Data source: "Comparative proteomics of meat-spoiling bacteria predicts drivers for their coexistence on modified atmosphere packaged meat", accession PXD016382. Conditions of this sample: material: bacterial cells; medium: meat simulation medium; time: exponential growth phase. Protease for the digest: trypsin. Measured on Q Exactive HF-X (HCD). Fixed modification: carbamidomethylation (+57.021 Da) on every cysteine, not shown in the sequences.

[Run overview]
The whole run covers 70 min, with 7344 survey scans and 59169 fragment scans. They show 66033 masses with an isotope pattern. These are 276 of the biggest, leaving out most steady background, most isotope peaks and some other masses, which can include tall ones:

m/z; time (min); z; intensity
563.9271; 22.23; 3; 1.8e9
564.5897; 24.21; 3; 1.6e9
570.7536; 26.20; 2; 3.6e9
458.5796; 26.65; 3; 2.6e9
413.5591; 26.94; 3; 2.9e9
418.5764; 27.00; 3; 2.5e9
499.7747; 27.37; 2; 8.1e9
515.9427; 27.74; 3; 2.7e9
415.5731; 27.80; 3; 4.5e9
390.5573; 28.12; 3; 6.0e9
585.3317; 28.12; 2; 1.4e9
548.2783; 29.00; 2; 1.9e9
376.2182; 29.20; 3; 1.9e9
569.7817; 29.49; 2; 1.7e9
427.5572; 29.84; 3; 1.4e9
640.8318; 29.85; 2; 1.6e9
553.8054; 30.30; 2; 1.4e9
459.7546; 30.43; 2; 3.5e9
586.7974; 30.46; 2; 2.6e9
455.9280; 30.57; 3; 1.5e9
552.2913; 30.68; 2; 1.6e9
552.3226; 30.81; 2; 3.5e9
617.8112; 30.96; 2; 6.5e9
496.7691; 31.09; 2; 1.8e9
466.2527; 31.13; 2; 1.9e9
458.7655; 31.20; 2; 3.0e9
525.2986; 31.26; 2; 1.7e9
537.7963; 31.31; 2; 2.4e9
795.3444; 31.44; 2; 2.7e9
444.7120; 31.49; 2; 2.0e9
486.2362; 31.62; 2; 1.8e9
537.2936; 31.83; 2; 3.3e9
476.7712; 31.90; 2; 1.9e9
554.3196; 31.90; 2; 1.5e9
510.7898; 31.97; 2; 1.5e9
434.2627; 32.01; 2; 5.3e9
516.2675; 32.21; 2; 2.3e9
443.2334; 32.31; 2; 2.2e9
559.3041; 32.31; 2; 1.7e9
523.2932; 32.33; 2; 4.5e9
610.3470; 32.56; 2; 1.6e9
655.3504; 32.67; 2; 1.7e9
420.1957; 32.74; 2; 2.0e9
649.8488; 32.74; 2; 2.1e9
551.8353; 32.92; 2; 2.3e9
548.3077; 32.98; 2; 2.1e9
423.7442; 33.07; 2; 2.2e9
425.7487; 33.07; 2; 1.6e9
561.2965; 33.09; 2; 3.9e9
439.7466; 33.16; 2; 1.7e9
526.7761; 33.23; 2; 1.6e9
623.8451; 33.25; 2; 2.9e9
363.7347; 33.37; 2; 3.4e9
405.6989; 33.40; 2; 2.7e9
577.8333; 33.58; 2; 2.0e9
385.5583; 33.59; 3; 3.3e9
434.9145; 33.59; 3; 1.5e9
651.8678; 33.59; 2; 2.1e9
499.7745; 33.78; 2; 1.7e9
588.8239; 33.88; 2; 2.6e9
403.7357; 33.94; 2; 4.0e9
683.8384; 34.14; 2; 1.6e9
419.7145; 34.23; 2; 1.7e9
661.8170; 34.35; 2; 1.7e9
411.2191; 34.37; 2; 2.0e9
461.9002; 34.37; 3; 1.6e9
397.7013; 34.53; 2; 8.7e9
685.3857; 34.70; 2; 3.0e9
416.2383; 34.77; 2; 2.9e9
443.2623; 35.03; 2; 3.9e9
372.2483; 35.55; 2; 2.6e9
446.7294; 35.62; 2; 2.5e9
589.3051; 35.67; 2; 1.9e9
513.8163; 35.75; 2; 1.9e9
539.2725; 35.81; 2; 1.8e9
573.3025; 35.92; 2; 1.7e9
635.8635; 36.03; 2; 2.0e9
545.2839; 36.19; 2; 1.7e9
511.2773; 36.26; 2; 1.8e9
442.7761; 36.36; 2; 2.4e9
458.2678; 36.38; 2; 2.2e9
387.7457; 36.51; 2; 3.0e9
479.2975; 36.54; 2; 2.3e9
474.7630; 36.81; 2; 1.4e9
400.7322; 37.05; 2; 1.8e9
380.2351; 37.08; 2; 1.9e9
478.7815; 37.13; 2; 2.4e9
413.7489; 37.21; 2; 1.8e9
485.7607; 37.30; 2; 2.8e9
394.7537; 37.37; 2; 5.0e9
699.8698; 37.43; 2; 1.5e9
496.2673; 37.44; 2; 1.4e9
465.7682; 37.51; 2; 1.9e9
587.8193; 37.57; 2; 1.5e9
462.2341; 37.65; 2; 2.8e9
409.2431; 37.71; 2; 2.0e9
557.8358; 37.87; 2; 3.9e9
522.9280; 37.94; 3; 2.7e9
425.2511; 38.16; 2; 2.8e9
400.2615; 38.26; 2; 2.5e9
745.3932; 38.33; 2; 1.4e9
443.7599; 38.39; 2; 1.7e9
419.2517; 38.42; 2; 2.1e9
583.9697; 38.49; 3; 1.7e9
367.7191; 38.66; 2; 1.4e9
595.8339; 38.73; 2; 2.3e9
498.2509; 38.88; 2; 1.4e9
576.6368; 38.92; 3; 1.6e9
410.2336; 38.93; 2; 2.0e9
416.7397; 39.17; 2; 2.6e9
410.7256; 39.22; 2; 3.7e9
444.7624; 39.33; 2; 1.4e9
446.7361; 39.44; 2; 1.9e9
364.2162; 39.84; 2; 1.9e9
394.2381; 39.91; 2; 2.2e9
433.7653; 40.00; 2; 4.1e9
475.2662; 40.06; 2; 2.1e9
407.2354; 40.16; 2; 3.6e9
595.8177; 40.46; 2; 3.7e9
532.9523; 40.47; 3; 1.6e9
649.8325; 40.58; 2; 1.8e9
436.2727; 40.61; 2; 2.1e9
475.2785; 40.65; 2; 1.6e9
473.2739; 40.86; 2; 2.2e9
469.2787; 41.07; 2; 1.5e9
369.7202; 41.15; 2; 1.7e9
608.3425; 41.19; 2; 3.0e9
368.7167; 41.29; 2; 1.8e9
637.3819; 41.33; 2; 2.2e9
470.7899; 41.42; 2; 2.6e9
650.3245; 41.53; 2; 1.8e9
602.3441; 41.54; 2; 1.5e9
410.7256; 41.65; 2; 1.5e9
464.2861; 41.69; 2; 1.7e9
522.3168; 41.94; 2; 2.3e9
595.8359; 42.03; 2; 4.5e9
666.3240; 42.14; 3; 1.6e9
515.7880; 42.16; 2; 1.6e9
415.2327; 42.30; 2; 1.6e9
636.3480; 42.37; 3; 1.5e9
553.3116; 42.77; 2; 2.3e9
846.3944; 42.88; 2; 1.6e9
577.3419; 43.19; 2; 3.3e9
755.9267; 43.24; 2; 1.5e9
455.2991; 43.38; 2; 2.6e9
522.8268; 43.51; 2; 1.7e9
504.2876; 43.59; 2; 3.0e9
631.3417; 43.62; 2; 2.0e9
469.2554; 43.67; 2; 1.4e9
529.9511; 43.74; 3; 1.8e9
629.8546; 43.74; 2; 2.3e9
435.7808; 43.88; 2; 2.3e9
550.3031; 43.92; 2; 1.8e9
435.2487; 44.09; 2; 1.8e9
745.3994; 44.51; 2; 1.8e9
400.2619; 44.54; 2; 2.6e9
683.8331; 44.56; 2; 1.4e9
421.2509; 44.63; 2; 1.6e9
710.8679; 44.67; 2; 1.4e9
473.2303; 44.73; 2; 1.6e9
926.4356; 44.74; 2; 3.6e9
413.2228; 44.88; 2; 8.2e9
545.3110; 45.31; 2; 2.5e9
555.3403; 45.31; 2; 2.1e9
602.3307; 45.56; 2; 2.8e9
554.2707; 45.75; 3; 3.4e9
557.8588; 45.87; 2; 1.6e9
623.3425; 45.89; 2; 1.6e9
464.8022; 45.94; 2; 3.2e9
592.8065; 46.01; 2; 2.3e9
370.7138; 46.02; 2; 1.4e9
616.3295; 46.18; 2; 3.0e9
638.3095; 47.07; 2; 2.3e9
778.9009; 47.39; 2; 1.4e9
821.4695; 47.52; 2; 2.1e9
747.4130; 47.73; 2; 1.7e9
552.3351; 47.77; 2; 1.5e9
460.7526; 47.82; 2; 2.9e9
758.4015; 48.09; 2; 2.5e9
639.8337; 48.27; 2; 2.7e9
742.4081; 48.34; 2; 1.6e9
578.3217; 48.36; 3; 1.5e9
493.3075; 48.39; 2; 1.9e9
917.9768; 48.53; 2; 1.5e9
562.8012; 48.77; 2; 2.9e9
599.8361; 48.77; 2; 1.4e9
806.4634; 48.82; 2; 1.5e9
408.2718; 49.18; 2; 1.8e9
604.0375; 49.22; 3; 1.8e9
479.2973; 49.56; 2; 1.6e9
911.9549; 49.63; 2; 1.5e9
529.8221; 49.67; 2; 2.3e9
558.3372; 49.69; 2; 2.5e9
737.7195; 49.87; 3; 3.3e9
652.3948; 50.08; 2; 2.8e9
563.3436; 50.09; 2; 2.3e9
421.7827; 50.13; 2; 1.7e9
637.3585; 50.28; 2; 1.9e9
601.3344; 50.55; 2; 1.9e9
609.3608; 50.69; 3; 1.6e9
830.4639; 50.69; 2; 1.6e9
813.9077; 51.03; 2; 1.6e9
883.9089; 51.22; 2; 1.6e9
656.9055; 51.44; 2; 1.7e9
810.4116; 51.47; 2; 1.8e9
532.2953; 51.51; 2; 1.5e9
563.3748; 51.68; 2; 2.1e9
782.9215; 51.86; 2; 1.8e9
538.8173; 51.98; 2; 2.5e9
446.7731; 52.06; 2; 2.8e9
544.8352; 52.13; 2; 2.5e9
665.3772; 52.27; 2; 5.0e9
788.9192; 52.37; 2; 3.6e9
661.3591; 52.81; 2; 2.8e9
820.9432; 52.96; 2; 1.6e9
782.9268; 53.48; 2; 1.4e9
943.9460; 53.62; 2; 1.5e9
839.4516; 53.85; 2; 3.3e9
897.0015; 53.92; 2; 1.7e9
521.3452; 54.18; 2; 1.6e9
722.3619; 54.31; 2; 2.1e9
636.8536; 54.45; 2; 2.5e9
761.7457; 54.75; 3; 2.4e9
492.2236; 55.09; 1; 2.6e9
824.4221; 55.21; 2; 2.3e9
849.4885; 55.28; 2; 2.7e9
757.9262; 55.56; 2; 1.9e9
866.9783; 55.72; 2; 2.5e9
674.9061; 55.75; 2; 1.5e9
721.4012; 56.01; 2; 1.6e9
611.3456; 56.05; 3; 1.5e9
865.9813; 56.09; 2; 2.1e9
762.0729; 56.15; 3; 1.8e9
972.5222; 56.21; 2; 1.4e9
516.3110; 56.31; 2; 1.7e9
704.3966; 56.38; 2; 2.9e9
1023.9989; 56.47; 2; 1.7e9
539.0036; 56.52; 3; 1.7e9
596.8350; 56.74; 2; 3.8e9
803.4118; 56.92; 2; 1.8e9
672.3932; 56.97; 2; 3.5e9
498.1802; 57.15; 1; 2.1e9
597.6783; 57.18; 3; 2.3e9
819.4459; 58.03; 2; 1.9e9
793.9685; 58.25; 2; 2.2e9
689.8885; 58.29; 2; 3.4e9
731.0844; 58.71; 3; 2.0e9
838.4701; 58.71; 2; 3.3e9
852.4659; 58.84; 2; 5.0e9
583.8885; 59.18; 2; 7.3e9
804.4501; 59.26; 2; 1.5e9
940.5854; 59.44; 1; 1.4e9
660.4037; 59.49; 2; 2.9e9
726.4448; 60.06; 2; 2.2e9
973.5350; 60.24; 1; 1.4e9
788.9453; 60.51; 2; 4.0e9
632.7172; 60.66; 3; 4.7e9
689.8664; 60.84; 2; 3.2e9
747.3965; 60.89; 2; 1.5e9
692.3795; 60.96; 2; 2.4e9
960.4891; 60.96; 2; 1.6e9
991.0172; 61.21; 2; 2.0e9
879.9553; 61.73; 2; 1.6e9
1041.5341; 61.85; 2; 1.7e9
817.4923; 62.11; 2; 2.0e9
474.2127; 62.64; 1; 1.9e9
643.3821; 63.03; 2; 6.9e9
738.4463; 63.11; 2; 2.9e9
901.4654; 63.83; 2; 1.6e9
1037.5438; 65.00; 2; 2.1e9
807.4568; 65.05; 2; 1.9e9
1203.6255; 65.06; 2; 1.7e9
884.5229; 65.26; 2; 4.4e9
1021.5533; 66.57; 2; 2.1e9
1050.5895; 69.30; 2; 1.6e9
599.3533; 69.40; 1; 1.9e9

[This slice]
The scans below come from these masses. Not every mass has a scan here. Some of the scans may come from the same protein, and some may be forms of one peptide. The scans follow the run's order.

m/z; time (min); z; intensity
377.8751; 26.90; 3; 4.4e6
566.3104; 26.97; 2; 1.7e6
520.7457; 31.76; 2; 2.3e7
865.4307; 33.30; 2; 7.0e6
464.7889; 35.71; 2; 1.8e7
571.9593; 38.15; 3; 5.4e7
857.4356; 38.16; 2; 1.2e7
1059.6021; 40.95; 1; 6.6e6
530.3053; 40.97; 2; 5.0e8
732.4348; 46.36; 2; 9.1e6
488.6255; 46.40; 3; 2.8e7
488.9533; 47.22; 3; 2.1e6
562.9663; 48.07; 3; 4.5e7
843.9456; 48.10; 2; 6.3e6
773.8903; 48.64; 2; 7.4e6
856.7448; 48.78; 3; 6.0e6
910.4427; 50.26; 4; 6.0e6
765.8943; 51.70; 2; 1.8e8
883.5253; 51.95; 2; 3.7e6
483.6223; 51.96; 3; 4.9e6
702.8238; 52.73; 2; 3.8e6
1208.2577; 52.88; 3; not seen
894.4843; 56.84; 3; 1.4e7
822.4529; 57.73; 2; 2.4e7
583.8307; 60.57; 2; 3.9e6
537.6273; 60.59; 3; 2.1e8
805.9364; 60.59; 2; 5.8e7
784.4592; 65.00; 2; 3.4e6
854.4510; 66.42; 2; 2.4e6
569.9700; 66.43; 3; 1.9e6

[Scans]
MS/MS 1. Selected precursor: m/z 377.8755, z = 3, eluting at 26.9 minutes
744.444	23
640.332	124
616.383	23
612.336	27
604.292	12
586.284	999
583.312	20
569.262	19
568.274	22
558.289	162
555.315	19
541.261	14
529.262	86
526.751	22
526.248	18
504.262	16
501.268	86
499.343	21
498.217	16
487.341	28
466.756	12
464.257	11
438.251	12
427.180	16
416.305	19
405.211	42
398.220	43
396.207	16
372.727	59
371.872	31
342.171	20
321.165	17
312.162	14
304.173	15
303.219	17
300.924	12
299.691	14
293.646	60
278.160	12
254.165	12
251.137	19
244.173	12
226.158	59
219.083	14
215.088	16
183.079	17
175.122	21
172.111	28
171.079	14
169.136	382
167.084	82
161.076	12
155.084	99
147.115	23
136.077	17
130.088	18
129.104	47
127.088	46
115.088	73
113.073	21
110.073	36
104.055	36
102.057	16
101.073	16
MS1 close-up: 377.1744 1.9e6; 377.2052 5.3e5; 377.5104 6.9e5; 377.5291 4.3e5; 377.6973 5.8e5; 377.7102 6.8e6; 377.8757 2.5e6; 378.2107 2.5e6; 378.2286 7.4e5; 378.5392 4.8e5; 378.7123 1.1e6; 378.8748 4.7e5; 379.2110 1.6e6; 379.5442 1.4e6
Sequence: QAGMGAEAIKR
Confidence in the match: good
Other contenders: none close
From: DNA-directed RNA polymerase subunit beta' (rpoC, P77839)
Peak annotations: a1 = 101.07, immonium E = 102.06, immonium M = 104.06, a2 = 172.11, y1 = 175.12, b2-NH3 = 183.08, y4 2+ = 244.17, y5-H2O 2+ = 299.69, y2 = 303.22, parent-H2O 3+ = 371.87, y7 2+ = 372.73, y3 = 416.31, b5-H2O = 427.18, y8 2+ = 438.25, y9 2+ = 466.76, y4 = 487.34, b6-H2O = 498.22, y5 = 616.38, y7 = 744.44

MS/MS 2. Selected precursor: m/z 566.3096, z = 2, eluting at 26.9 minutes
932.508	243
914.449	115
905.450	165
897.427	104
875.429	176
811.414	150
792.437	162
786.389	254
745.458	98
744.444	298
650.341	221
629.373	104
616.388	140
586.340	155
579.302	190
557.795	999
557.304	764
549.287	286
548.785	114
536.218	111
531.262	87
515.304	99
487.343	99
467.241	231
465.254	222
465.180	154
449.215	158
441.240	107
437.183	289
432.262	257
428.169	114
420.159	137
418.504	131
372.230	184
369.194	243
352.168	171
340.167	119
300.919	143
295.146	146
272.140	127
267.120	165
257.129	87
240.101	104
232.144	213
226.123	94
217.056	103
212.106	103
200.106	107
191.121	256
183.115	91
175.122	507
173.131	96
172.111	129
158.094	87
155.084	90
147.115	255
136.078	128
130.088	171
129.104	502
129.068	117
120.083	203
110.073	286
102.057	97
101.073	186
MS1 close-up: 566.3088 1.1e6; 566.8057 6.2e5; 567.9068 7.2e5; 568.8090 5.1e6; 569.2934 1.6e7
Same neutral mass as scan 1, in a different charge state and at about the same time. Recurring here: that scan's y1, y4, y5 and y7.
Sequence: QAGMGAEAIKR
Confidence in the match: firm
Other contenders: none close
From: DNA-directed RNA polymerase subunit beta' (rpoC, P77839)
Peak annotations: a1 = 101.07, immonium E = 102.06, y1-NH3 = 158.09, a2 = 172.11, y1 = 175.12, b2 = 200.11, b3-NH3 = 240.10, b3 = 257.13, b5-NH3 = 428.17, y4 = 487.34, parent-H2O 2+ = 557.30, parent-NH3 2+ = 557.80, y5 = 616.39, y7 = 744.44, y9 = 932.51

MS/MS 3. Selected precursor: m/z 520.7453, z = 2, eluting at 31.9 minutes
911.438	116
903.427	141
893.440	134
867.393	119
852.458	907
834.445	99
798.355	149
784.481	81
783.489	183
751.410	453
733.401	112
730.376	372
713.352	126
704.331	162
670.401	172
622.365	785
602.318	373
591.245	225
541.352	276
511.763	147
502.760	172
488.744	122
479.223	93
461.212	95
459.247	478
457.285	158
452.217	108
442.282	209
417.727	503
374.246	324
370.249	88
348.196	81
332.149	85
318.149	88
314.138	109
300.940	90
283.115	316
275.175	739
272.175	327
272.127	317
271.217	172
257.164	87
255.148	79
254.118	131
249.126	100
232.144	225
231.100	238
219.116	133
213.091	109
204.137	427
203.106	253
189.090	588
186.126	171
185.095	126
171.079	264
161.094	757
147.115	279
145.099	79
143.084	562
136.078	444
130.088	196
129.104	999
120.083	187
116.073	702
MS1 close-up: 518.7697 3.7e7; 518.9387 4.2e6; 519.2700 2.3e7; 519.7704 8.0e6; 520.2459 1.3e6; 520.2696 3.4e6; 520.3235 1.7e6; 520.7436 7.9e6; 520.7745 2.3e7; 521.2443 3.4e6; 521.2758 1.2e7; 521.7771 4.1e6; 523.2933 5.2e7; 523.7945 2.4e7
Sequence: M(+15.99)YQCGLPR
Confidence in the match: good
Other contenders: none close
From: DNA-directed RNA polymerase subunit beta' (rpoC, P77839)
Peak annotations: immonium Y = 136.08, y2-NH3 = 255.15, y2 = 272.18, a2 = 283.12, y4 = 442.28, parent-CH4SO 2+ = 488.74, y5 = 602.32, y6-NH3 = 713.35, y6 = 730.38, y7 = 893.44

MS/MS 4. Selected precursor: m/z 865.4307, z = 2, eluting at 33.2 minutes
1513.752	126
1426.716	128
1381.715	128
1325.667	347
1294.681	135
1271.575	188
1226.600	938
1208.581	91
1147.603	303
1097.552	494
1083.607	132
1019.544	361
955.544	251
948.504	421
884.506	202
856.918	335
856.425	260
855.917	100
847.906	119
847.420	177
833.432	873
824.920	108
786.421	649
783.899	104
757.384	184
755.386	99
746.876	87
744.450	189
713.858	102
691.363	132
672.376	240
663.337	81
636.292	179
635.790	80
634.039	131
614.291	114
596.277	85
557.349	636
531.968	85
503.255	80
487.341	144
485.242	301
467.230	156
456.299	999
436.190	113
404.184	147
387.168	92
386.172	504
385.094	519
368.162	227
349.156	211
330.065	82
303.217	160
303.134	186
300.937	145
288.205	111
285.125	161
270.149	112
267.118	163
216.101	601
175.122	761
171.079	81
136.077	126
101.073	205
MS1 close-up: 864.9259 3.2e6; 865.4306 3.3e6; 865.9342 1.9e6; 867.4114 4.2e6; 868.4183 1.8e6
Relative to scan 1, the neutral mass is about 598.24 Da heavier. The peaks in common include scan 1's y1, y2, y4 and y7.
Sequence: YGQSFQAGM(+15.99)GAEAIKR
Confidence in the match: firm
Other contenders: none close
From: DNA-directed RNA polymerase subunit beta' (rpoC, P77839)
Peak annotations: immonium Q = 101.07, immonium Y = 136.08, y1 = 175.12, y2 = 303.22, b3 = 349.16, b4 = 436.19, y4 = 487.34, y13 2+ = 691.36, y7 = 744.45, y14-NH3 2+ = 746.88, y14 2+ = 755.39, y15 2+ = 783.90, parent-CH4SO 2+ = 833.43, parent-H2O 2+ = 856.43, parent-NH3 2+ = 856.92, y9-CH4SO = 884.51, y9 = 948.50, y10-CH4SO = 955.54, y10 = 1019.54, y11-CH4SO = 1083.61, y11 = 1147.60, y12 = 1294.68, y13 = 1381.72

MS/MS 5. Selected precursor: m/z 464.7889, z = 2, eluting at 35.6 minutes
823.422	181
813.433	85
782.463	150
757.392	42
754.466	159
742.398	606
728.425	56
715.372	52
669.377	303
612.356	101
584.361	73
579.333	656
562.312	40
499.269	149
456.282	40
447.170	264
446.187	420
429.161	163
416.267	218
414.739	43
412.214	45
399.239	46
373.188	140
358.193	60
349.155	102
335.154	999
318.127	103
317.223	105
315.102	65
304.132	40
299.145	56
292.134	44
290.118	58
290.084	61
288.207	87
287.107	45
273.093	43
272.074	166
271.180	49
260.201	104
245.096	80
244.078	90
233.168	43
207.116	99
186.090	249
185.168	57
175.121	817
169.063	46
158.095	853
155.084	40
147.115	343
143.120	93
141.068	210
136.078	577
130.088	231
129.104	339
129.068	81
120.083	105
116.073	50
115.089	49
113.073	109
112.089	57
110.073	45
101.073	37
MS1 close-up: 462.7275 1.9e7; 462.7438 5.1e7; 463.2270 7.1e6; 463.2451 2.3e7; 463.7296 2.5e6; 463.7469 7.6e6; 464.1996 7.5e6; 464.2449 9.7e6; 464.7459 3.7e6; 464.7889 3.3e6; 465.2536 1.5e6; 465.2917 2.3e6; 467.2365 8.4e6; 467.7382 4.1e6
Sequence: RDNLIGLK
Confidence in the match: good
Other contenders: none close
From: a variant or close relative of DNA-directed RNA polymerase subunit beta' (rpoC, P77839)
Peak annotations: immonium R-NH3 = 112.09, y1-H2O = 129.10, y1-NH3 = 130.09, y1 = 147.12, y2 = 260.20, y3 = 317.22, b4 = 499.27, a5 = 584.36, b5 = 612.36, b6 = 669.38, a7 = 754.47, b7 = 782.46

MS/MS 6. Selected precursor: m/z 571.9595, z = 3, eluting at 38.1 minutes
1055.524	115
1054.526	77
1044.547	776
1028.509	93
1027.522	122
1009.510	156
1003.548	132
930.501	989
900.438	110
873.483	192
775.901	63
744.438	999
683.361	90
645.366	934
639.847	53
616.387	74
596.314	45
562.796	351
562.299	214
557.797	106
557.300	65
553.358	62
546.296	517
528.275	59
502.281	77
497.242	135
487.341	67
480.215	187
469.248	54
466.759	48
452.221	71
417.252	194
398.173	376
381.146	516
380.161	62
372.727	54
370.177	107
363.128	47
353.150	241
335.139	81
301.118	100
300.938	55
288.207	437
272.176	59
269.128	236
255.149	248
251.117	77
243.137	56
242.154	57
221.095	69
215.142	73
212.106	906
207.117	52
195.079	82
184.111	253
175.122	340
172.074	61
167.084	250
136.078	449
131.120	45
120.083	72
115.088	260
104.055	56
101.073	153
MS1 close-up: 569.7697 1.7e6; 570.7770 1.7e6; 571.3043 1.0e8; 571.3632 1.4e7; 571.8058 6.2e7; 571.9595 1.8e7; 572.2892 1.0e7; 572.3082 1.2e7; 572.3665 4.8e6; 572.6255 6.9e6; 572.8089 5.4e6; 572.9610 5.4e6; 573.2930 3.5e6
Relative to scan 4, this peptide measures about 15.99 Da lighter. The peaks in common include scan 4's y1 and y4. Moved by the same mass, divided by the ion's charge: that scan's y10 to 1003.55, y13 2+ to 683.36, y15 2+ to 775.90.
Sequence: YGQSFQAGMGAEAIKR
Confidence in the match: firm
Other contenders: none close
From: DNA-directed RNA polymerase subunit beta' (rpoC, P77839)
Peak annotations: immonium Q = 101.07, immonium M = 104.06, immonium F = 120.08, immonium Y = 136.08, y1 = 175.12, b2 = 221.10, y7 2+ = 372.73, y9 2+ = 466.76, y4 = 487.34, y10 2+ = 502.28, y11-H2O 2+ = 557.30, y11-NH3 2+ = 557.80, y5 = 616.39, y12 2+ = 639.85, y13 2+ = 683.36, y15 2+ = 775.90, y10 = 1003.55

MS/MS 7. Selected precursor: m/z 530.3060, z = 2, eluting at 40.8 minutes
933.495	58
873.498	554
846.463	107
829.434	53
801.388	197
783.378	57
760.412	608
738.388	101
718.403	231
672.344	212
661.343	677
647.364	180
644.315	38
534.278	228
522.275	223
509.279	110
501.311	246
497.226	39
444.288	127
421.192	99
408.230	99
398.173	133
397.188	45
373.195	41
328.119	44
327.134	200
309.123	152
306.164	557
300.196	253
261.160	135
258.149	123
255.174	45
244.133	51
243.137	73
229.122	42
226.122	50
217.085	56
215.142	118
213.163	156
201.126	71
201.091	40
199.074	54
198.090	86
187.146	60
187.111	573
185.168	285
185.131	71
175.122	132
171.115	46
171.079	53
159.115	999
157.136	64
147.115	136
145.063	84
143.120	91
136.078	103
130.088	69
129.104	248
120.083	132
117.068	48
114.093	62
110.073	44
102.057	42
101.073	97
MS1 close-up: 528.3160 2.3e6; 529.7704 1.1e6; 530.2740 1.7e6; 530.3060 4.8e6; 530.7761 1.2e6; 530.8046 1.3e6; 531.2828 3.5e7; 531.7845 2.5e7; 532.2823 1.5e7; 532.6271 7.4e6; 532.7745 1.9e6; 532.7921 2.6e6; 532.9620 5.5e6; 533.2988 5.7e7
Sequence: SVIVCGPSLK
Confidence in the match: firm
Other contenders: none close
From: DNA-directed RNA polymerase subunit beta' (rpoC, P77839)
Peak annotations: y1-H2O = 129.10, y1-NH3 = 130.09, y1 = 147.12, a2 = 159.12, int VI-CO = 185.17, b2 = 187.11, int SL = 201.13, int VI = 213.16, b3 = 300.20, int IVC = 373.20, y4 = 444.29, y5 = 501.31, y6-NH3 = 644.32, y6 = 661.34, y7 = 760.41, y8 = 873.50
Likely also present: QSQAILDMR [z=2] - y1 = 175.12, y2 = 306.16, y3 = 421.19, y4 = 534.28, y5 = 647.36, y6 = 718.40, y7 = 846.46, y8 = 933.50

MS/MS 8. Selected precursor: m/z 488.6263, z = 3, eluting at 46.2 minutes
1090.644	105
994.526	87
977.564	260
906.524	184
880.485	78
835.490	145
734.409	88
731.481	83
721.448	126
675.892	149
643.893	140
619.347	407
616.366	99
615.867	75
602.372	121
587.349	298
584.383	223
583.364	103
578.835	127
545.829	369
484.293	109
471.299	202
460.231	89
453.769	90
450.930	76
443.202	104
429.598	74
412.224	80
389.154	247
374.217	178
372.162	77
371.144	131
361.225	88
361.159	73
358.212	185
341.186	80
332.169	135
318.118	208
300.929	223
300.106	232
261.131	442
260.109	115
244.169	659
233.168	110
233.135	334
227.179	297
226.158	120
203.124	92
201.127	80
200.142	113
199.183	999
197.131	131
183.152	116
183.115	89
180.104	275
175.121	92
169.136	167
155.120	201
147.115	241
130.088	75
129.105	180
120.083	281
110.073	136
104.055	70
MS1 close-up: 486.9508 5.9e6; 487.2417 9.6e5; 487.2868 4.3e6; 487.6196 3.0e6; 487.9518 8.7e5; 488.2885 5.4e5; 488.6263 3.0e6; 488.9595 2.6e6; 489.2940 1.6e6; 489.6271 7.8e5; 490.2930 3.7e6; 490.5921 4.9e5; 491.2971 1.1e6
Sequence: ILM(+15.99)LAANHILNPK
Confidence in the match: firm
Other contenders: none close
From: DNA-directed RNA polymerase subunit beta' (rpoC, P77839)
Peak annotations: immonium M = 104.06, immonium H = 110.07, y1-H2O = 129.11, y1-NH3 = 130.09, y1 = 147.12, a2 = 199.18, y2-H2O = 226.16, b2 = 227.18, int LM(+15.99)-CO = 233.14, y2 = 244.17, int LM(+15.99) = 261.13, int M(+15.99)LA = 332.17, y3-NH3 = 341.19, y3 = 358.21, y6 2+ = 361.23, b3 = 374.22, y12 3+ = 450.93, y8 2+ = 453.77, y4 = 471.30, y10 2+ = 545.83, y5 = 584.38, y11-CH4SO 2+ = 587.35, y11 2+ = 619.35, y12-CH4SO 2+ = 643.89, y12 2+ = 675.89, y6 = 721.45, y7 = 835.49, b8 = 880.49, y8 = 906.52, y9 = 977.56, y10 = 1090.64

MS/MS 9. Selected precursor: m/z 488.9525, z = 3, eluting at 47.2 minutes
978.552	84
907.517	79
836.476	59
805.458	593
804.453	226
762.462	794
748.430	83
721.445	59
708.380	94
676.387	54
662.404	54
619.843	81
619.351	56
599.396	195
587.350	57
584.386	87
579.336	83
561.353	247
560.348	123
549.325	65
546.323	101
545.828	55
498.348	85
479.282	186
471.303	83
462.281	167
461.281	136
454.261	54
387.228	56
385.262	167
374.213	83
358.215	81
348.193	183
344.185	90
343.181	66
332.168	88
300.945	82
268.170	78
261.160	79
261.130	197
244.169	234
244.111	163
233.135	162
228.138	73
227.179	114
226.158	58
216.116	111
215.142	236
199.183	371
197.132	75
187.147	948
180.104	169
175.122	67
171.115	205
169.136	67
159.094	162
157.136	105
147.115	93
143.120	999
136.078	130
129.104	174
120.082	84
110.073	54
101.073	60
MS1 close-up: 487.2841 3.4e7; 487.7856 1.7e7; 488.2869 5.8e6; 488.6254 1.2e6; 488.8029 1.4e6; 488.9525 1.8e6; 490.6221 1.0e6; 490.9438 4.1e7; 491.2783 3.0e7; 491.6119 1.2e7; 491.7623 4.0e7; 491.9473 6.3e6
Compared with scan 8, the neutral mass is about 0.98 Da heavier. Shared peaks include that scan's b2, b3, y1, y2, y3, y4, y5 and y6. Moved by the same mass, divided by the ion's charge: scan 8's y7 to 836.48, y8 to 907.52, y8 2+ to 454.26, y9 to 978.55, y10 2+ to 546.32.
Sequence: ILM(+15.99)LAAN(+0.98)HILNPK
Confidence in the match: firm
Other contenders: none close
From: DNA-directed RNA polymerase subunit beta' (rpoC, P77839)
Peak annotations: immonium H = 110.07, y1-H2O = 129.10, y1 = 147.12, a2 = 199.18, y2-H2O = 226.16, b2 = 227.18, y2 = 244.17, y3 = 358.22, b3 = 374.21, y8 2+ = 454.26, y4 = 471.30, y10 2+ = 546.32, y5 = 584.39, y11 2+ = 619.84, y12 2+ = 676.39, y6 = 721.45, y7 = 836.48, y8 = 907.52, y9 = 978.55

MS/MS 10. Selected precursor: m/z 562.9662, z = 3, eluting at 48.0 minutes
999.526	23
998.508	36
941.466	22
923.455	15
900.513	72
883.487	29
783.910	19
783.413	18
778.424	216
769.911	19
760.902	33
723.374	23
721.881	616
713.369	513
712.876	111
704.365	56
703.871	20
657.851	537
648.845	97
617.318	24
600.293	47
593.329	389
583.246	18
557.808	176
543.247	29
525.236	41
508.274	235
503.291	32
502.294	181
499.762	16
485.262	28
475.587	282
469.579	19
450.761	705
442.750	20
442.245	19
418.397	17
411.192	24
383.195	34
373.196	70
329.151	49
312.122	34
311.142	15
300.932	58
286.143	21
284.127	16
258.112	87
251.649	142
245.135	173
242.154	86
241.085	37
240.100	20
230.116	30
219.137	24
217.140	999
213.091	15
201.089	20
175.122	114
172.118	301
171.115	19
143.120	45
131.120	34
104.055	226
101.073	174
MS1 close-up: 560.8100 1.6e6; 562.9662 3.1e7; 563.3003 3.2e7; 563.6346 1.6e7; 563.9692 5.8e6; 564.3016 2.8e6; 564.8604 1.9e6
Sequence: MLQEAVDGLIDNGRR
Confidence in the match: firm
Other contenders: none close
From: DNA-directed RNA polymerase subunit beta' (rpoC, P77839)
Peak annotations: immonium Q = 101.07, immonium M = 104.06, int AV-CO = 143.12, int AV = 171.12, y1 = 175.12, int EA = 201.09, a2 = 217.14, int QE-CO = 230.12, int QE-H2O = 240.10, int LQ = 242.15, b2 = 245.14, y4 2+ = 251.65, int QE = 258.11, int AVD = 286.14, int QEA = 329.15, b3 = 373.20, y8-NH3 2+ = 442.25, y8-NH3 2+ iso1 = 442.75, y8 2+ = 450.76, y4-NH3 = 485.26, y9-NH3 2+ = 499.76, y4 = 502.29, y9 2+ = 508.27, y10 2+ = 557.81, y11 2+ = 593.33, y5-NH3 = 600.29, y5 = 617.32, y12-H2O 2+ = 648.85, y12 2+ = 657.85, y13-H2O 2+ = 712.88, y13 2+ = 721.88, y14-NH3 2+ = 769.91, y14 2+ = 778.42, y8-NH3 = 883.49, y8 = 900.51, y9-NH3 = 998.51

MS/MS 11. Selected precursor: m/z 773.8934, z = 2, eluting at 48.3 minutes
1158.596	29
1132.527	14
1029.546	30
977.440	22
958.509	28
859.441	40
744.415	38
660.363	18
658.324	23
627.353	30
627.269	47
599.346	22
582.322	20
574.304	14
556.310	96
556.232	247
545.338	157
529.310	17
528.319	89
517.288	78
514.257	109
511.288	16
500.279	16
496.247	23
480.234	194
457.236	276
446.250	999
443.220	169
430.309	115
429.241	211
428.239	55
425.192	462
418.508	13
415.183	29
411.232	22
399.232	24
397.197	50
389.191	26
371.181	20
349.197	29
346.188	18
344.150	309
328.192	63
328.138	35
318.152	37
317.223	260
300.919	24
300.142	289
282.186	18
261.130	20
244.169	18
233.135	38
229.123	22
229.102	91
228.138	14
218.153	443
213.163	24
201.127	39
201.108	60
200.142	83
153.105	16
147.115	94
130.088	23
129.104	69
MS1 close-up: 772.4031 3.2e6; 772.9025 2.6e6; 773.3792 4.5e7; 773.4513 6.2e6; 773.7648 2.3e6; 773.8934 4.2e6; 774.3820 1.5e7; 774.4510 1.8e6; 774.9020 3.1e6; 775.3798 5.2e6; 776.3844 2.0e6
Sequence: M(+15.99)LQEAVDGLIDNGR
Confidence in the match: good
Other contenders: none close
From: DNA-directed RNA polymerase subunit beta' (rpoC, P77839)
Peak annotations: a2 = 233.14, b2 = 261.13, y3 = 346.19, b3-H2O = 371.18, b3 = 389.19, y5 = 574.30, y7 = 744.42, y8 = 859.44, y9 = 958.51, y10 = 1029.55, y11 = 1158.60

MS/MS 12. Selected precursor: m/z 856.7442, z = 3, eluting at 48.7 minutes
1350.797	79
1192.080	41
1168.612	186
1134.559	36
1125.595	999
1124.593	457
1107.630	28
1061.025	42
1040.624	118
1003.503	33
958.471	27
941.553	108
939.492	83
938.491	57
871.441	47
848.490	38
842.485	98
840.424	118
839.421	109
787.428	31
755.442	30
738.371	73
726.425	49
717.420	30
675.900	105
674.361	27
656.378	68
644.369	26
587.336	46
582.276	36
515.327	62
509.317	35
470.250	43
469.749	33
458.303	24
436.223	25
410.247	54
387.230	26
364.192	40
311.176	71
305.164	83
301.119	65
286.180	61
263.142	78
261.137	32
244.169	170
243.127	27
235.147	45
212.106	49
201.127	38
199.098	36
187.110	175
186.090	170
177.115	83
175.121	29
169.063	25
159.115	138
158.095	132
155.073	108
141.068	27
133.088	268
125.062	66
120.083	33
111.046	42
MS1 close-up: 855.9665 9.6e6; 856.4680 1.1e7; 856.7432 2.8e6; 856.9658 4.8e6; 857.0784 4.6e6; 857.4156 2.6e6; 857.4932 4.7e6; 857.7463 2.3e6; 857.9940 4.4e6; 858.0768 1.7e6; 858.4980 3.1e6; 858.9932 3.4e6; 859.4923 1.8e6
Sequence: NADFDGDQMAVHVPLSPEAQAEAR
Confidence in the match: good
Other contenders: none close
From: DNA-directed RNA polymerase subunit beta' (rpoC, P77839)
Peak annotations: immonium F = 120.08, a2 = 158.10, b2-NH3 = 169.06, y1 = 175.12, b2 = 186.09, b3 = 301.12, y8 2+ = 436.22, y8 = 871.44, y9 = 958.47, y19 2+ = 1003.50, y20 2+ = 1061.03, y21 2+ = 1134.56, y11 = 1168.61, y22 2+ = 1192.08

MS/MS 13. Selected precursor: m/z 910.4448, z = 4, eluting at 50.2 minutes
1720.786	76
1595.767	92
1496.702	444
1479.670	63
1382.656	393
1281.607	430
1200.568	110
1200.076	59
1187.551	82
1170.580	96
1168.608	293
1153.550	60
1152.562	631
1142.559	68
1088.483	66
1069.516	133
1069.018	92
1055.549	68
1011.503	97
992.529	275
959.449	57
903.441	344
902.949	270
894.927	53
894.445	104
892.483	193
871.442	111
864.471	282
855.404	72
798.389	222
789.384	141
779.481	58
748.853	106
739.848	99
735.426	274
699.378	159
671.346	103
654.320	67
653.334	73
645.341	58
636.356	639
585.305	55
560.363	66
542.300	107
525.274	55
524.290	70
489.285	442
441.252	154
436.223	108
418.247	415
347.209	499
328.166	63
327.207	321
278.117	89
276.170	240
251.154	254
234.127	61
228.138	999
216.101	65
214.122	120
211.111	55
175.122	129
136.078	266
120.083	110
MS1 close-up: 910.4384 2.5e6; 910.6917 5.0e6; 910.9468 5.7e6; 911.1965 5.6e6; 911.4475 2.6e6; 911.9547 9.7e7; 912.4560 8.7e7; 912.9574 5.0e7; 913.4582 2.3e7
Against scan 12, this peptide measures about 1070.54 Da heavier. Shared peaks include scan 12's y1, y8, y8 2+ and y11.
Sequence: LHPLVCTAYNADFDGDQM(+15.99)AVHVPLSPEAQAEAR
Confidence in the match: good
Other contenders: none close
From: DNA-directed RNA polymerase subunit beta' (rpoC, P77839)
Peak annotations: immonium F = 120.08, immonium Y = 136.08, y1 = 175.12, b2 = 251.15, y8 2+ = 436.22, b5 = 560.36, b10 2+ = 585.31, y6 = 645.34, y8 = 871.44, b8 = 892.48, parent-CH4SO 4+ = 894.45, y19 2+ = 1011.50, b9 = 1055.55, y20 2+ = 1069.02, y20 2+ iso1 = 1069.52, y21 2+ = 1142.56, b10-NH3 = 1152.56, y11 = 1168.61, y22 2+ = 1200.08, y22 2+ iso1 = 1200.57

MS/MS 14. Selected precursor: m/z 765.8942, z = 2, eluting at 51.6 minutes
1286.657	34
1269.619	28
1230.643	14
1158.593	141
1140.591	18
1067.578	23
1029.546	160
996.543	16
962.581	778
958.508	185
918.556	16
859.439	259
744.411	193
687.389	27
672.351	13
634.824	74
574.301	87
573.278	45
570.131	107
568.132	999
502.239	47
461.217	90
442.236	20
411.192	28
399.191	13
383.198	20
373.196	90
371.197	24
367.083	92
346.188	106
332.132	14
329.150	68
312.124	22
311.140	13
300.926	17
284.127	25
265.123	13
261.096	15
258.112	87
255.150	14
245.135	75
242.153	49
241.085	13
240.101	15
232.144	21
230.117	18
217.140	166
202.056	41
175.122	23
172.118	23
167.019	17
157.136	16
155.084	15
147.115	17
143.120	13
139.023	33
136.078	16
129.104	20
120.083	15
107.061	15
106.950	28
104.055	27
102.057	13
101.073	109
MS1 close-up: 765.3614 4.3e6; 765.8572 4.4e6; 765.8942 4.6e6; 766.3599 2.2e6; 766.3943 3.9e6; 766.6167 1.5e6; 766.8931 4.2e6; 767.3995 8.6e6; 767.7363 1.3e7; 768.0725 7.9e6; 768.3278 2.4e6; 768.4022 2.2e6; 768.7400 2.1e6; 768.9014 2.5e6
Relative to scan 11, this peptide measures about 16.00 Da lighter. The peaks in common include scan 11's y3, y5, y7, y8, y9, y10 and y11. Moved by the same mass: that scan's b2 to 245.14, b3 to 373.20.
Sequence: MLQEAVDGLIDNGR
Confidence in the match: firm
Other contenders: none close
From: DNA-directed RNA polymerase subunit beta' (rpoC, P77839)
Peak annotations: immonium Q = 101.07, immonium E = 102.06, immonium M = 104.06, y1 = 175.12, a2 = 217.14, int QE-CO = 230.12, y2 = 232.14, int QE-H2O = 240.10, int LQ = 242.15, b2 = 245.14, int QE = 258.11, int QEA-H2O = 311.14, int QEA = 329.15, y3 = 346.19, int LQE = 371.20, b3 = 373.20, int LQEA = 442.24, y4 = 461.22, b4 = 502.24, b5 = 573.28, y5 = 574.30, y12-H2O 2+ = 634.82, b6 = 672.35, y6 = 687.39, y7 = 744.41, y8 = 859.44, y9 = 958.51, y10 = 1029.55, y11 = 1158.59, y12-NH3 = 1269.62, y12 = 1286.66

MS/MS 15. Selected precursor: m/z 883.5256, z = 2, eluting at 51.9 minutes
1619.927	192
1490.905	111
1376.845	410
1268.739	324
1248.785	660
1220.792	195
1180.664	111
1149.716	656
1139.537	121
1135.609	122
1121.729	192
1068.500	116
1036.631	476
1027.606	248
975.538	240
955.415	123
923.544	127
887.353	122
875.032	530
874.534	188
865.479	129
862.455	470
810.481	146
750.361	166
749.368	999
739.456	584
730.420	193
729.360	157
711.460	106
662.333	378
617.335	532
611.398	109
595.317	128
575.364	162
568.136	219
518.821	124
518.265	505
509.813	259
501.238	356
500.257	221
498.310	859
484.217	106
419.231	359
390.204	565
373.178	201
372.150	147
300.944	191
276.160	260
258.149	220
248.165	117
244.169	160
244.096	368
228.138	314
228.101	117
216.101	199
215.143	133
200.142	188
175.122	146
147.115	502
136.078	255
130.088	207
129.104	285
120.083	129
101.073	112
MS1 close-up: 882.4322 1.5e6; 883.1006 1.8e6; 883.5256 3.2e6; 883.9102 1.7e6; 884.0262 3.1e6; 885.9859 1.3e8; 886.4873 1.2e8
Sequence: RLLDLGAPSIIVQNEK
Confidence in the match: firm
Other contenders: none close
From: DNA-directed RNA polymerase subunit beta' (rpoC, P77839)
Peak annotations: immonium Q = 101.07, y1-H2O = 129.10, y1-NH3 = 130.09, y1 = 147.12, int VQ-CO = 200.14, int NE-CO = 216.10, int VQ = 228.14, int NE = 244.10, y2-H2O = 258.15, y2 = 276.16, y3-NH3 = 373.18, y3 = 390.20, b4 = 498.31, y4-H2O = 500.26, y4-NH3 = 501.24, b10-H2O 2+ = 509.81, y4 = 518.27, b10 2+ = 518.82, b11 2+ = 575.36, b5 = 611.40, y5 = 617.34, a7 = 711.46, y6 = 730.42, b7 = 739.46, b9 = 923.54, b10 = 1036.63, b11 = 1149.72, a12 = 1220.79, b12 = 1248.79, y12 = 1268.74, b13 = 1376.85, b15 = 1619.93

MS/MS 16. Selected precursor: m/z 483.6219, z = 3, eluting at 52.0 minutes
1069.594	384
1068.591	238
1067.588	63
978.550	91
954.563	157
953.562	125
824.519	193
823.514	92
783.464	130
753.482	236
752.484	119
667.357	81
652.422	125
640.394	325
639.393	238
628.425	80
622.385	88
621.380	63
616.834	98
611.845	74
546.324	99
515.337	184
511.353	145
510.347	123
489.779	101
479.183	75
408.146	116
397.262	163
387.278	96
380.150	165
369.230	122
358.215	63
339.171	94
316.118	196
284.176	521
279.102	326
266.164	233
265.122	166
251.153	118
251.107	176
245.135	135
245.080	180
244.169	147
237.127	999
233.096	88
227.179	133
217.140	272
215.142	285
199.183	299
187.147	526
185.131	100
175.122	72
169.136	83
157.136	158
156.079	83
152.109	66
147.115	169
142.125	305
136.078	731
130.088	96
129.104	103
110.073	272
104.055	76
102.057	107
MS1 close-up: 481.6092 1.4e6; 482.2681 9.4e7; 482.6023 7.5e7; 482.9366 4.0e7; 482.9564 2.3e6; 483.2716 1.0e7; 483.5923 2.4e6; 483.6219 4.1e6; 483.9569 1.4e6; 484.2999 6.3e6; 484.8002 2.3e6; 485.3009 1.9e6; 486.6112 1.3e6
Against scan 9, the neutral mass is about 15.99 Da lighter. Shared peaks include that scan's b2, y1 and y2. Moved by the same mass, divided by the ion's charge: that scan's b3 to 358.22, y11 2+ to 611.85.
Sequence: ILMLAAN(+0.98)HILNPK
Confidence in the match: fair
Other contenders: ILMLAANHILN(+0.98)PK (speculative)
These differ only in where the modification sits.
From: DNA-directed RNA polymerase subunit beta' (rpoC, P77839)
Peak annotations (best match): immonium M = 104.06, immonium H = 110.07, y1-H2O = 129.10, y1-NH3 = 130.09, y1 = 147.12, a2 = 199.18, b2 = 227.18, y2 = 244.17, y5-NH3 2+ = 284.18, b3 = 358.22, b9 2+ = 489.78, b10 2+ = 546.32, y11 2+ = 611.85, b9 = 978.55

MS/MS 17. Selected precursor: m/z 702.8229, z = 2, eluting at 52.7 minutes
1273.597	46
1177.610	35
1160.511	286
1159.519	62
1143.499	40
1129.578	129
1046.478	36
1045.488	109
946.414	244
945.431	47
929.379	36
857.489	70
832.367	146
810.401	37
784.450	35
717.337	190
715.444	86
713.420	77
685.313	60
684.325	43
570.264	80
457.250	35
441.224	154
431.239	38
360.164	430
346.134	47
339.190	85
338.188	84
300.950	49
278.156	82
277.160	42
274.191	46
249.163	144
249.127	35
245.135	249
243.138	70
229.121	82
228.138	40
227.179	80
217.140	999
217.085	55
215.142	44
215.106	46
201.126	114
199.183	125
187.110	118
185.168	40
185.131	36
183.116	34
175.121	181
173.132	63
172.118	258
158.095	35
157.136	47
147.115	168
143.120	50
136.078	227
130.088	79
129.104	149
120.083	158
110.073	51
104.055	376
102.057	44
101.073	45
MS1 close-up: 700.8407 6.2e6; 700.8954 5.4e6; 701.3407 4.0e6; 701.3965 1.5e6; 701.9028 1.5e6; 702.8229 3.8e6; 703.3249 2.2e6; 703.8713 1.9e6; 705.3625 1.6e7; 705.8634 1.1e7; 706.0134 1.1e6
Sequence: MLDVNN(+0.98)FEYMK
Confidence in the match: firm
Other contenders: none close
From: DNA-directed RNA polymerase subunit beta' (rpoC, P77839)
Peak annotations: immonium E = 102.06, immonium M = 104.06, immonium F = 120.08, y1-H2O = 129.10, y1-NH3 = 130.09, immonium Y = 136.08, y1 = 147.12, int DV-CO = 187.11, int LD-CO = 201.13, int DV = 215.11, a2 = 217.14, int LD = 229.12, b2 = 245.14, y2 = 278.16, b3 = 360.16, y3 = 441.22, y4 = 570.26, y5 = 717.34, y6 = 832.37, y7-NH3 = 929.38, y7 = 946.41, y8 = 1045.49, y9 = 1160.51, y10 = 1273.60

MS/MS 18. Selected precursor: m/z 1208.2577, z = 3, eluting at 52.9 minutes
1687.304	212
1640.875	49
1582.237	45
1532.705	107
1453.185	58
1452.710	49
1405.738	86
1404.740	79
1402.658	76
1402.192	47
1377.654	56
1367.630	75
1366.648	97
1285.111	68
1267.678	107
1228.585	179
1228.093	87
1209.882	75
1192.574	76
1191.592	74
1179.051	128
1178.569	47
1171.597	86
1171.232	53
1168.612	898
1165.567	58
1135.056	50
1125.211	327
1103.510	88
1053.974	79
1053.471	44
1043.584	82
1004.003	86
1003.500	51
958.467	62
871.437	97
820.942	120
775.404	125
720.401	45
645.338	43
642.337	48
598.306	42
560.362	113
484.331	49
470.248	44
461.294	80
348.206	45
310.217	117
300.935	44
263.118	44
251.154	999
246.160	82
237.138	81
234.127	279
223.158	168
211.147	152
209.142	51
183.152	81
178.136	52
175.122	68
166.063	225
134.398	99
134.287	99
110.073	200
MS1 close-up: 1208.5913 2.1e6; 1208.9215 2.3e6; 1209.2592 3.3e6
Against scan 13, the neutral mass is about 16.00 Da lighter. Shared peaks include that scan's b2, b5, y1, y6, y8 and y11. Moved by the same mass, divided by the ion's charge: scan 13's y19 2+ to 1003.50.
Sequence: LHPLVCTAYNADFDGDQMAVHVPLSPEAQAEAR
Confidence in the match: good
Other contenders: none close
From: DNA-directed RNA polymerase subunit beta' (rpoC, P77839)
Peak annotations: immonium H = 110.07, y1 = 175.12, int PL-CO = 183.15, int VH-CO = 209.14, int PL = 211.15, a2 = 223.16, int VH = 237.14, y2 = 246.16, b2 = 251.15, int PLV = 310.22, b3 = 348.21, b4 = 461.29, int PLVC = 470.25, b5 = 560.36, int PLVCTA = 642.34, y6 = 645.34, b6 = 720.40, y8 = 871.44, y9 = 958.47, y19 2+ = 1003.50, y19 2+ iso1 = 1004.00, y11 = 1168.61, b22 2+ = 1228.09, b22 2+ iso1 = 1228.59, y12 = 1267.68, y13 = 1404.74, y13 iso1 = 1405.74

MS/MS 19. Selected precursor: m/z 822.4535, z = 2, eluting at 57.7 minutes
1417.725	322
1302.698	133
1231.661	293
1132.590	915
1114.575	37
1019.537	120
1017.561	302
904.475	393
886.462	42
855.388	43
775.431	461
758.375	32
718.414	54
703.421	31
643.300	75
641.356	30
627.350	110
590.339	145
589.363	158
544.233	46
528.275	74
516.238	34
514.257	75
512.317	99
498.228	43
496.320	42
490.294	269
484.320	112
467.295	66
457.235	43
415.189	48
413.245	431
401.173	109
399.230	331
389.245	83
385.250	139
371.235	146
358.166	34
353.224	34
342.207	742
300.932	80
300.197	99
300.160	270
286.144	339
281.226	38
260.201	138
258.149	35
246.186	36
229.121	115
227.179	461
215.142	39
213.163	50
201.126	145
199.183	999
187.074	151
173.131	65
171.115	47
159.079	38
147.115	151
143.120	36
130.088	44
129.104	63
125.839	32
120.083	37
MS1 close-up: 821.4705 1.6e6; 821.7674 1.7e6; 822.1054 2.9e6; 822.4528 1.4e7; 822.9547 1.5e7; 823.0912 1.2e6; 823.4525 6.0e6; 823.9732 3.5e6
Sequence: LLDAVDLEGEVTELK
Confidence in the match: firm
Other contenders: none close
From: DNA-directed RNA polymerase subunit beta' (rpoC, P77839)
Peak annotations: y1-H2O = 129.10, y1-NH3 = 130.09, int AV-CO = 143.12, y1 = 147.12, int DA-CO = 159.08, int AV = 171.12, int VT-CO = 173.13, int DA = 187.07, a2 = 199.18, int VT = 201.13, b2 = 227.18, int LD = 229.12, y2 = 260.20, int DAV = 286.14, int LDA = 300.16, b3 = 342.21, int DLE = 358.17, y3-H2O = 371.24, a4 = 385.25, y3 = 389.25, int LDAV = 399.23, int DAVD = 401.17, b4 = 413.25, int DLEG = 415.19, int VDLE = 457.24, a5 = 484.32, y4 = 490.29, b5 = 512.32, y5 = 589.36, b6 = 627.35, y6 = 718.41, y7 = 775.43, y8-H2O = 886.46, y8 = 904.48, y9 = 1017.56, y10-H2O = 1114.58, y10 = 1132.59, y11 = 1231.66, y12 = 1302.70, y13 = 1417.73

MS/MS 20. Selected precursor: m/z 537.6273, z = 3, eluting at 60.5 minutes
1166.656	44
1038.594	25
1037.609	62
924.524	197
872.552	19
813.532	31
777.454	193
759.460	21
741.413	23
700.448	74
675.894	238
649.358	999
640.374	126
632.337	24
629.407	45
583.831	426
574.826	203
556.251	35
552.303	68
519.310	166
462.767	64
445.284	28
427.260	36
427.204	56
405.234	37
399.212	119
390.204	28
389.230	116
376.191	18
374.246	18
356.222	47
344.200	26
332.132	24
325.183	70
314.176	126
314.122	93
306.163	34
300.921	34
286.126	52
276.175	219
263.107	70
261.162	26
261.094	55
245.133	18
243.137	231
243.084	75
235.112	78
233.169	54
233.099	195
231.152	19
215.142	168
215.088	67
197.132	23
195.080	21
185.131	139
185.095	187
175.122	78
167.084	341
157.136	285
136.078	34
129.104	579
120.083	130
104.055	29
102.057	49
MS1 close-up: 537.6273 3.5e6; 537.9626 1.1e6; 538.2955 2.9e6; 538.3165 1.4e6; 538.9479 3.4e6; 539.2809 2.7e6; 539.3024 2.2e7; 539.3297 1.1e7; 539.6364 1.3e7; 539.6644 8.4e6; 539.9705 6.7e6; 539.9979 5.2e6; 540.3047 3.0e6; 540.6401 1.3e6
Sequence: EMAIELFKPFVMR
Confidence in the match: firm
Other contenders: none close
From: DNA-directed RNA polymerase subunit beta' (rpoC, P77839)
Peak annotations: a1 = 102.06, immonium M = 104.06, immonium F = 120.08, int AI-CO = 157.14, y1 = 175.12, int AI = 185.13, int IE-CO = 215.14, a2 = 233.10, int LF-CO = 233.17, b2-H2O = 243.08, int IE = 243.14, int PF = 245.13, b2 = 261.09, int LF = 261.16, int FK = 276.18, y2 = 306.16, b3-H2O = 314.12, int AIE = 314.18, y5 2+ = 325.18, b3 = 332.13, int PFV = 344.20, int IEL = 356.22, y6 2+ = 389.23, y3 = 405.23, b4-H2O = 427.20, int AIEL = 427.26, y7 2+ = 462.77, y8 2+ = 519.31, y4 = 552.30, b5-H2O = 556.25, y9-H2O 2+ = 574.83, y9 2+ = 583.83, y5-NH3 = 632.34, y10 2+ = 640.37, y5 = 649.36, y11 2+ = 675.89, y12 2+ = 741.41, y6 = 777.45, y7 = 924.52, y8 = 1037.61, y9 = 1166.66

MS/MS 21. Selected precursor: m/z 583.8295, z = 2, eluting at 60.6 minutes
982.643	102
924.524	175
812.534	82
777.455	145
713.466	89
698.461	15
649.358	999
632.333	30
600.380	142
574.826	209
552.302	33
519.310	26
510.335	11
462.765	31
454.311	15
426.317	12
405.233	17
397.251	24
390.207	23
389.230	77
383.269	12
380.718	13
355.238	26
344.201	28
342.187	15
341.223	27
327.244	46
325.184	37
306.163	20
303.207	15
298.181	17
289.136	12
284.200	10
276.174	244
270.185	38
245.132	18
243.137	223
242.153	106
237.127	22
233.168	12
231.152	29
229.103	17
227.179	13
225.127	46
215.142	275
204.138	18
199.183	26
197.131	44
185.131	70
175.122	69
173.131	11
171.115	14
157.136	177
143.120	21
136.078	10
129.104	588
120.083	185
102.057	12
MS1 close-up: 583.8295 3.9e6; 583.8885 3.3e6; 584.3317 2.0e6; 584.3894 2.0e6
Relative to scan 20, the neutral mass is about 444.22 Da lighter. The two peak together, so the shorter may have broken off the longer in the ion source. Shared peaks include scan 20's y4, y5, y5 2+, y6, y6 2+, y7, y7 2+ and y8 2+.
Sequence: ELFKPFVMR
Confidence in the match: firm
Other contenders: none close
From: DNA-directed RNA polymerase subunit beta' (rpoC, P77839)
Peak annotations: a1 = 102.06, immonium F = 120.08, y1 = 175.12, a2 = 215.14, b2-H2O = 225.13, b2 = 243.14, int PF = 245.13, int FK = 276.17, y2-NH3 = 289.14, y2 = 306.16, y5 2+ = 325.18, int PFV = 344.20, y6-NH3 2+ = 380.72, y6 2+ = 389.23, b3 = 390.21, y3 = 405.23, y7 2+ = 462.77, y8 2+ = 519.31, y4 = 552.30, parent-H2O 2+ = 574.83, y5-NH3 = 632.33, y5 = 649.36, y6 = 777.46, y7 = 924.52

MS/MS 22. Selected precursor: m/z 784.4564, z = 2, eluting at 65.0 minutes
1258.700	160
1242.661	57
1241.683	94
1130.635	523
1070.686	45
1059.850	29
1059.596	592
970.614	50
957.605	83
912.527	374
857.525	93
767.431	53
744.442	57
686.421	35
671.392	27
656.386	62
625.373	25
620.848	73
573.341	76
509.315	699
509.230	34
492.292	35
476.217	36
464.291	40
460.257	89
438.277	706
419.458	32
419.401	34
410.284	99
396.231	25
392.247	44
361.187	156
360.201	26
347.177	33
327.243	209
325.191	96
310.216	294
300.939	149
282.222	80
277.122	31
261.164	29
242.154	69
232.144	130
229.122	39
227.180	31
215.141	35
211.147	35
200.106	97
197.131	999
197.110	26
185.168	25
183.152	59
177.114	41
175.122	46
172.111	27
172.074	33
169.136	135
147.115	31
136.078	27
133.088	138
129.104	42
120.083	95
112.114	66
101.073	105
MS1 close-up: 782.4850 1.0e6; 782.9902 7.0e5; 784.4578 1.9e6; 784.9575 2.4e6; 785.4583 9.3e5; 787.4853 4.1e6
Sequence: (+26.02)-LGIQAFEPILVEGR
Confidence in the match: good
Other contenders: none close
From: DNA-directed RNA polymerase subunit beta' (rpoC, P77839)
Peak annotations: immonium Q = 101.07, a1 = 112.11, immonium F = 120.08, a2 = 169.14, int QA-CO = 172.11, y1 = 175.12, int PI-CO = 183.15, b2 = 197.13, int QA = 200.11, int PI = 211.15, int IL = 227.18, int VE = 229.12, y2 = 232.14, int IQ = 242.15, int FE = 277.12, a3 = 282.22, b3 = 310.22, int QAF = 347.18, y3 = 361.19, y7 2+ = 392.25, a4 = 410.28, b4 = 438.28, y4 = 460.26, int QAFE = 476.22, b5-NH3 = 492.29, b5 = 509.32, y5 = 573.34, y11-H2O 2+ = 620.85, b6 = 656.39, y8 = 912.53, y9 = 1059.60, y10 = 1130.64, y11 = 1258.70

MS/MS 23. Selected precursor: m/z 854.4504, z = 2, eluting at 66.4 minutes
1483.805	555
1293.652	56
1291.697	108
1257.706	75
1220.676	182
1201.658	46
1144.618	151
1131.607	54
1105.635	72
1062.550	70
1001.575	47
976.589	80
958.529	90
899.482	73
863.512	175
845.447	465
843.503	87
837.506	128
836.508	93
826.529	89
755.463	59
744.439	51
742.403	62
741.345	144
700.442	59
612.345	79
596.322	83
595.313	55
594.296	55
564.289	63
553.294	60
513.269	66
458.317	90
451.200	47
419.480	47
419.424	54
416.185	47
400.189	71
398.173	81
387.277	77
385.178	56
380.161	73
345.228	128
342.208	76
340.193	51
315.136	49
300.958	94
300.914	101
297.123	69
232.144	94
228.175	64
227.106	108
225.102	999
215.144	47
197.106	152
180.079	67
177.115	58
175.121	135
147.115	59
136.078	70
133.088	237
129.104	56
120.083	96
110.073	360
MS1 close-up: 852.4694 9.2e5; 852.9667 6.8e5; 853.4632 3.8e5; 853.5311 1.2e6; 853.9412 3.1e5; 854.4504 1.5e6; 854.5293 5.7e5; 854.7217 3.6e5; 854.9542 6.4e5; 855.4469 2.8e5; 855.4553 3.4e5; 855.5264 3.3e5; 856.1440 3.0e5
Sequence: HSPEIWDVLEDVIR
Confidence in the match: firm
Other contenders: none close
From: DNA-directed RNA polymerase subunit beta' (rpoC, P77839)
Peak annotations: immonium H = 110.07, y1 = 175.12, a2 = 197.11, b2 = 225.10, int PE = 227.11, int PEI = 340.19, int VLE = 342.21, y3 = 387.28, b4 = 451.20, b5 = 564.29, y12 2+ = 742.40, y6 = 744.44, y7 = 843.50, parent-H2O 2+ = 845.45, y8 = 958.53, y9 = 1144.62, y10 = 1257.71, y12 = 1483.81

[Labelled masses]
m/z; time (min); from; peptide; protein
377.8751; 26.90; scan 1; QAGMGAEAIKR; rpoC
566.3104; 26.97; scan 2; QAGMGAEAIKR; rpoC
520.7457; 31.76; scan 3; M(+15.99)YQCGLPR; rpoC
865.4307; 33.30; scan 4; YGQSFQAGM(+15.99)GAEAIKR; rpoC
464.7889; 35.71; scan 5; RDNLIGLK; a variant or close relative of rpoC
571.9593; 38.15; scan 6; YGQSFQAGMGAEAIKR; rpoC
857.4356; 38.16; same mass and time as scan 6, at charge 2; YGQSFQAGMGAEAIKR; rpoC
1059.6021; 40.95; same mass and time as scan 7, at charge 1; SVIVCGPSLK; rpoC
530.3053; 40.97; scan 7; SVIVCGPSLK; rpoC
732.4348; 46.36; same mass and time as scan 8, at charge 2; ILM(+15.99)LAANHILNPK; rpoC
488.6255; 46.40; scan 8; ILM(+15.99)LAANHILNPK; rpoC
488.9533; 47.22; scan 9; ILM(+15.99)LAAN(+0.98)HILNPK; rpoC
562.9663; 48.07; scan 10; MLQEAVDGLIDNGRR; rpoC
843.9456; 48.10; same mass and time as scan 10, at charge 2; MLQEAVDGLIDNGRR; rpoC
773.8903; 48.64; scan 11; M(+15.99)LQEAVDGLIDNGR; rpoC
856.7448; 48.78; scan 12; NADFDGDQMAVHVPLSPEAQAEAR; rpoC
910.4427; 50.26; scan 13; LHPLVCTAYNADFDGDQM(+15.99)AVHVPLSPEAQAEAR; rpoC
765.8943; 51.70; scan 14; MLQEAVDGLIDNGR; rpoC
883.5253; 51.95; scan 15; RLLDLGAPSIIVQNEK; rpoC
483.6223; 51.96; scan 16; ILMLAAN(+0.98)HILNPK (site uncertain); rpoC
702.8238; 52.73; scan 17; MLDVNN(+0.98)FEYMK; rpoC
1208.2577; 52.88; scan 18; LHPLVCTAYNADFDGDQMAVHVPLSPEAQAEAR; rpoC
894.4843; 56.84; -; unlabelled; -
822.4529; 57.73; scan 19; LLDAVDLEGEVTELK; rpoC
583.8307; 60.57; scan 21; ELFKPFVMR; rpoC
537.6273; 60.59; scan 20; EMAIELFKPFVMR; rpoC
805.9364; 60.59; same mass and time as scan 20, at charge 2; EMAIELFKPFVMR; rpoC
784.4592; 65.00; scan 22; (+26.02)-LGIQAFEPILVEGR; rpoC
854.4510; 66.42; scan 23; HSPEIWDVLEDVIR; rpoC
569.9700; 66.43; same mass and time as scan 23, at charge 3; HSPEIWDVLEDVIR; rpoC

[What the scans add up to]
- Scans 1, 2, 3, 4, 5, 6, 7, 8, 9, 10, 11, 12, 13, 14, 15, 16, 17, 18, 19, 20, 21, 22 and 23: 17 peptides of DNA-directed RNA polymerase subunit beta' (rpoC, P77839) or of its close relatives.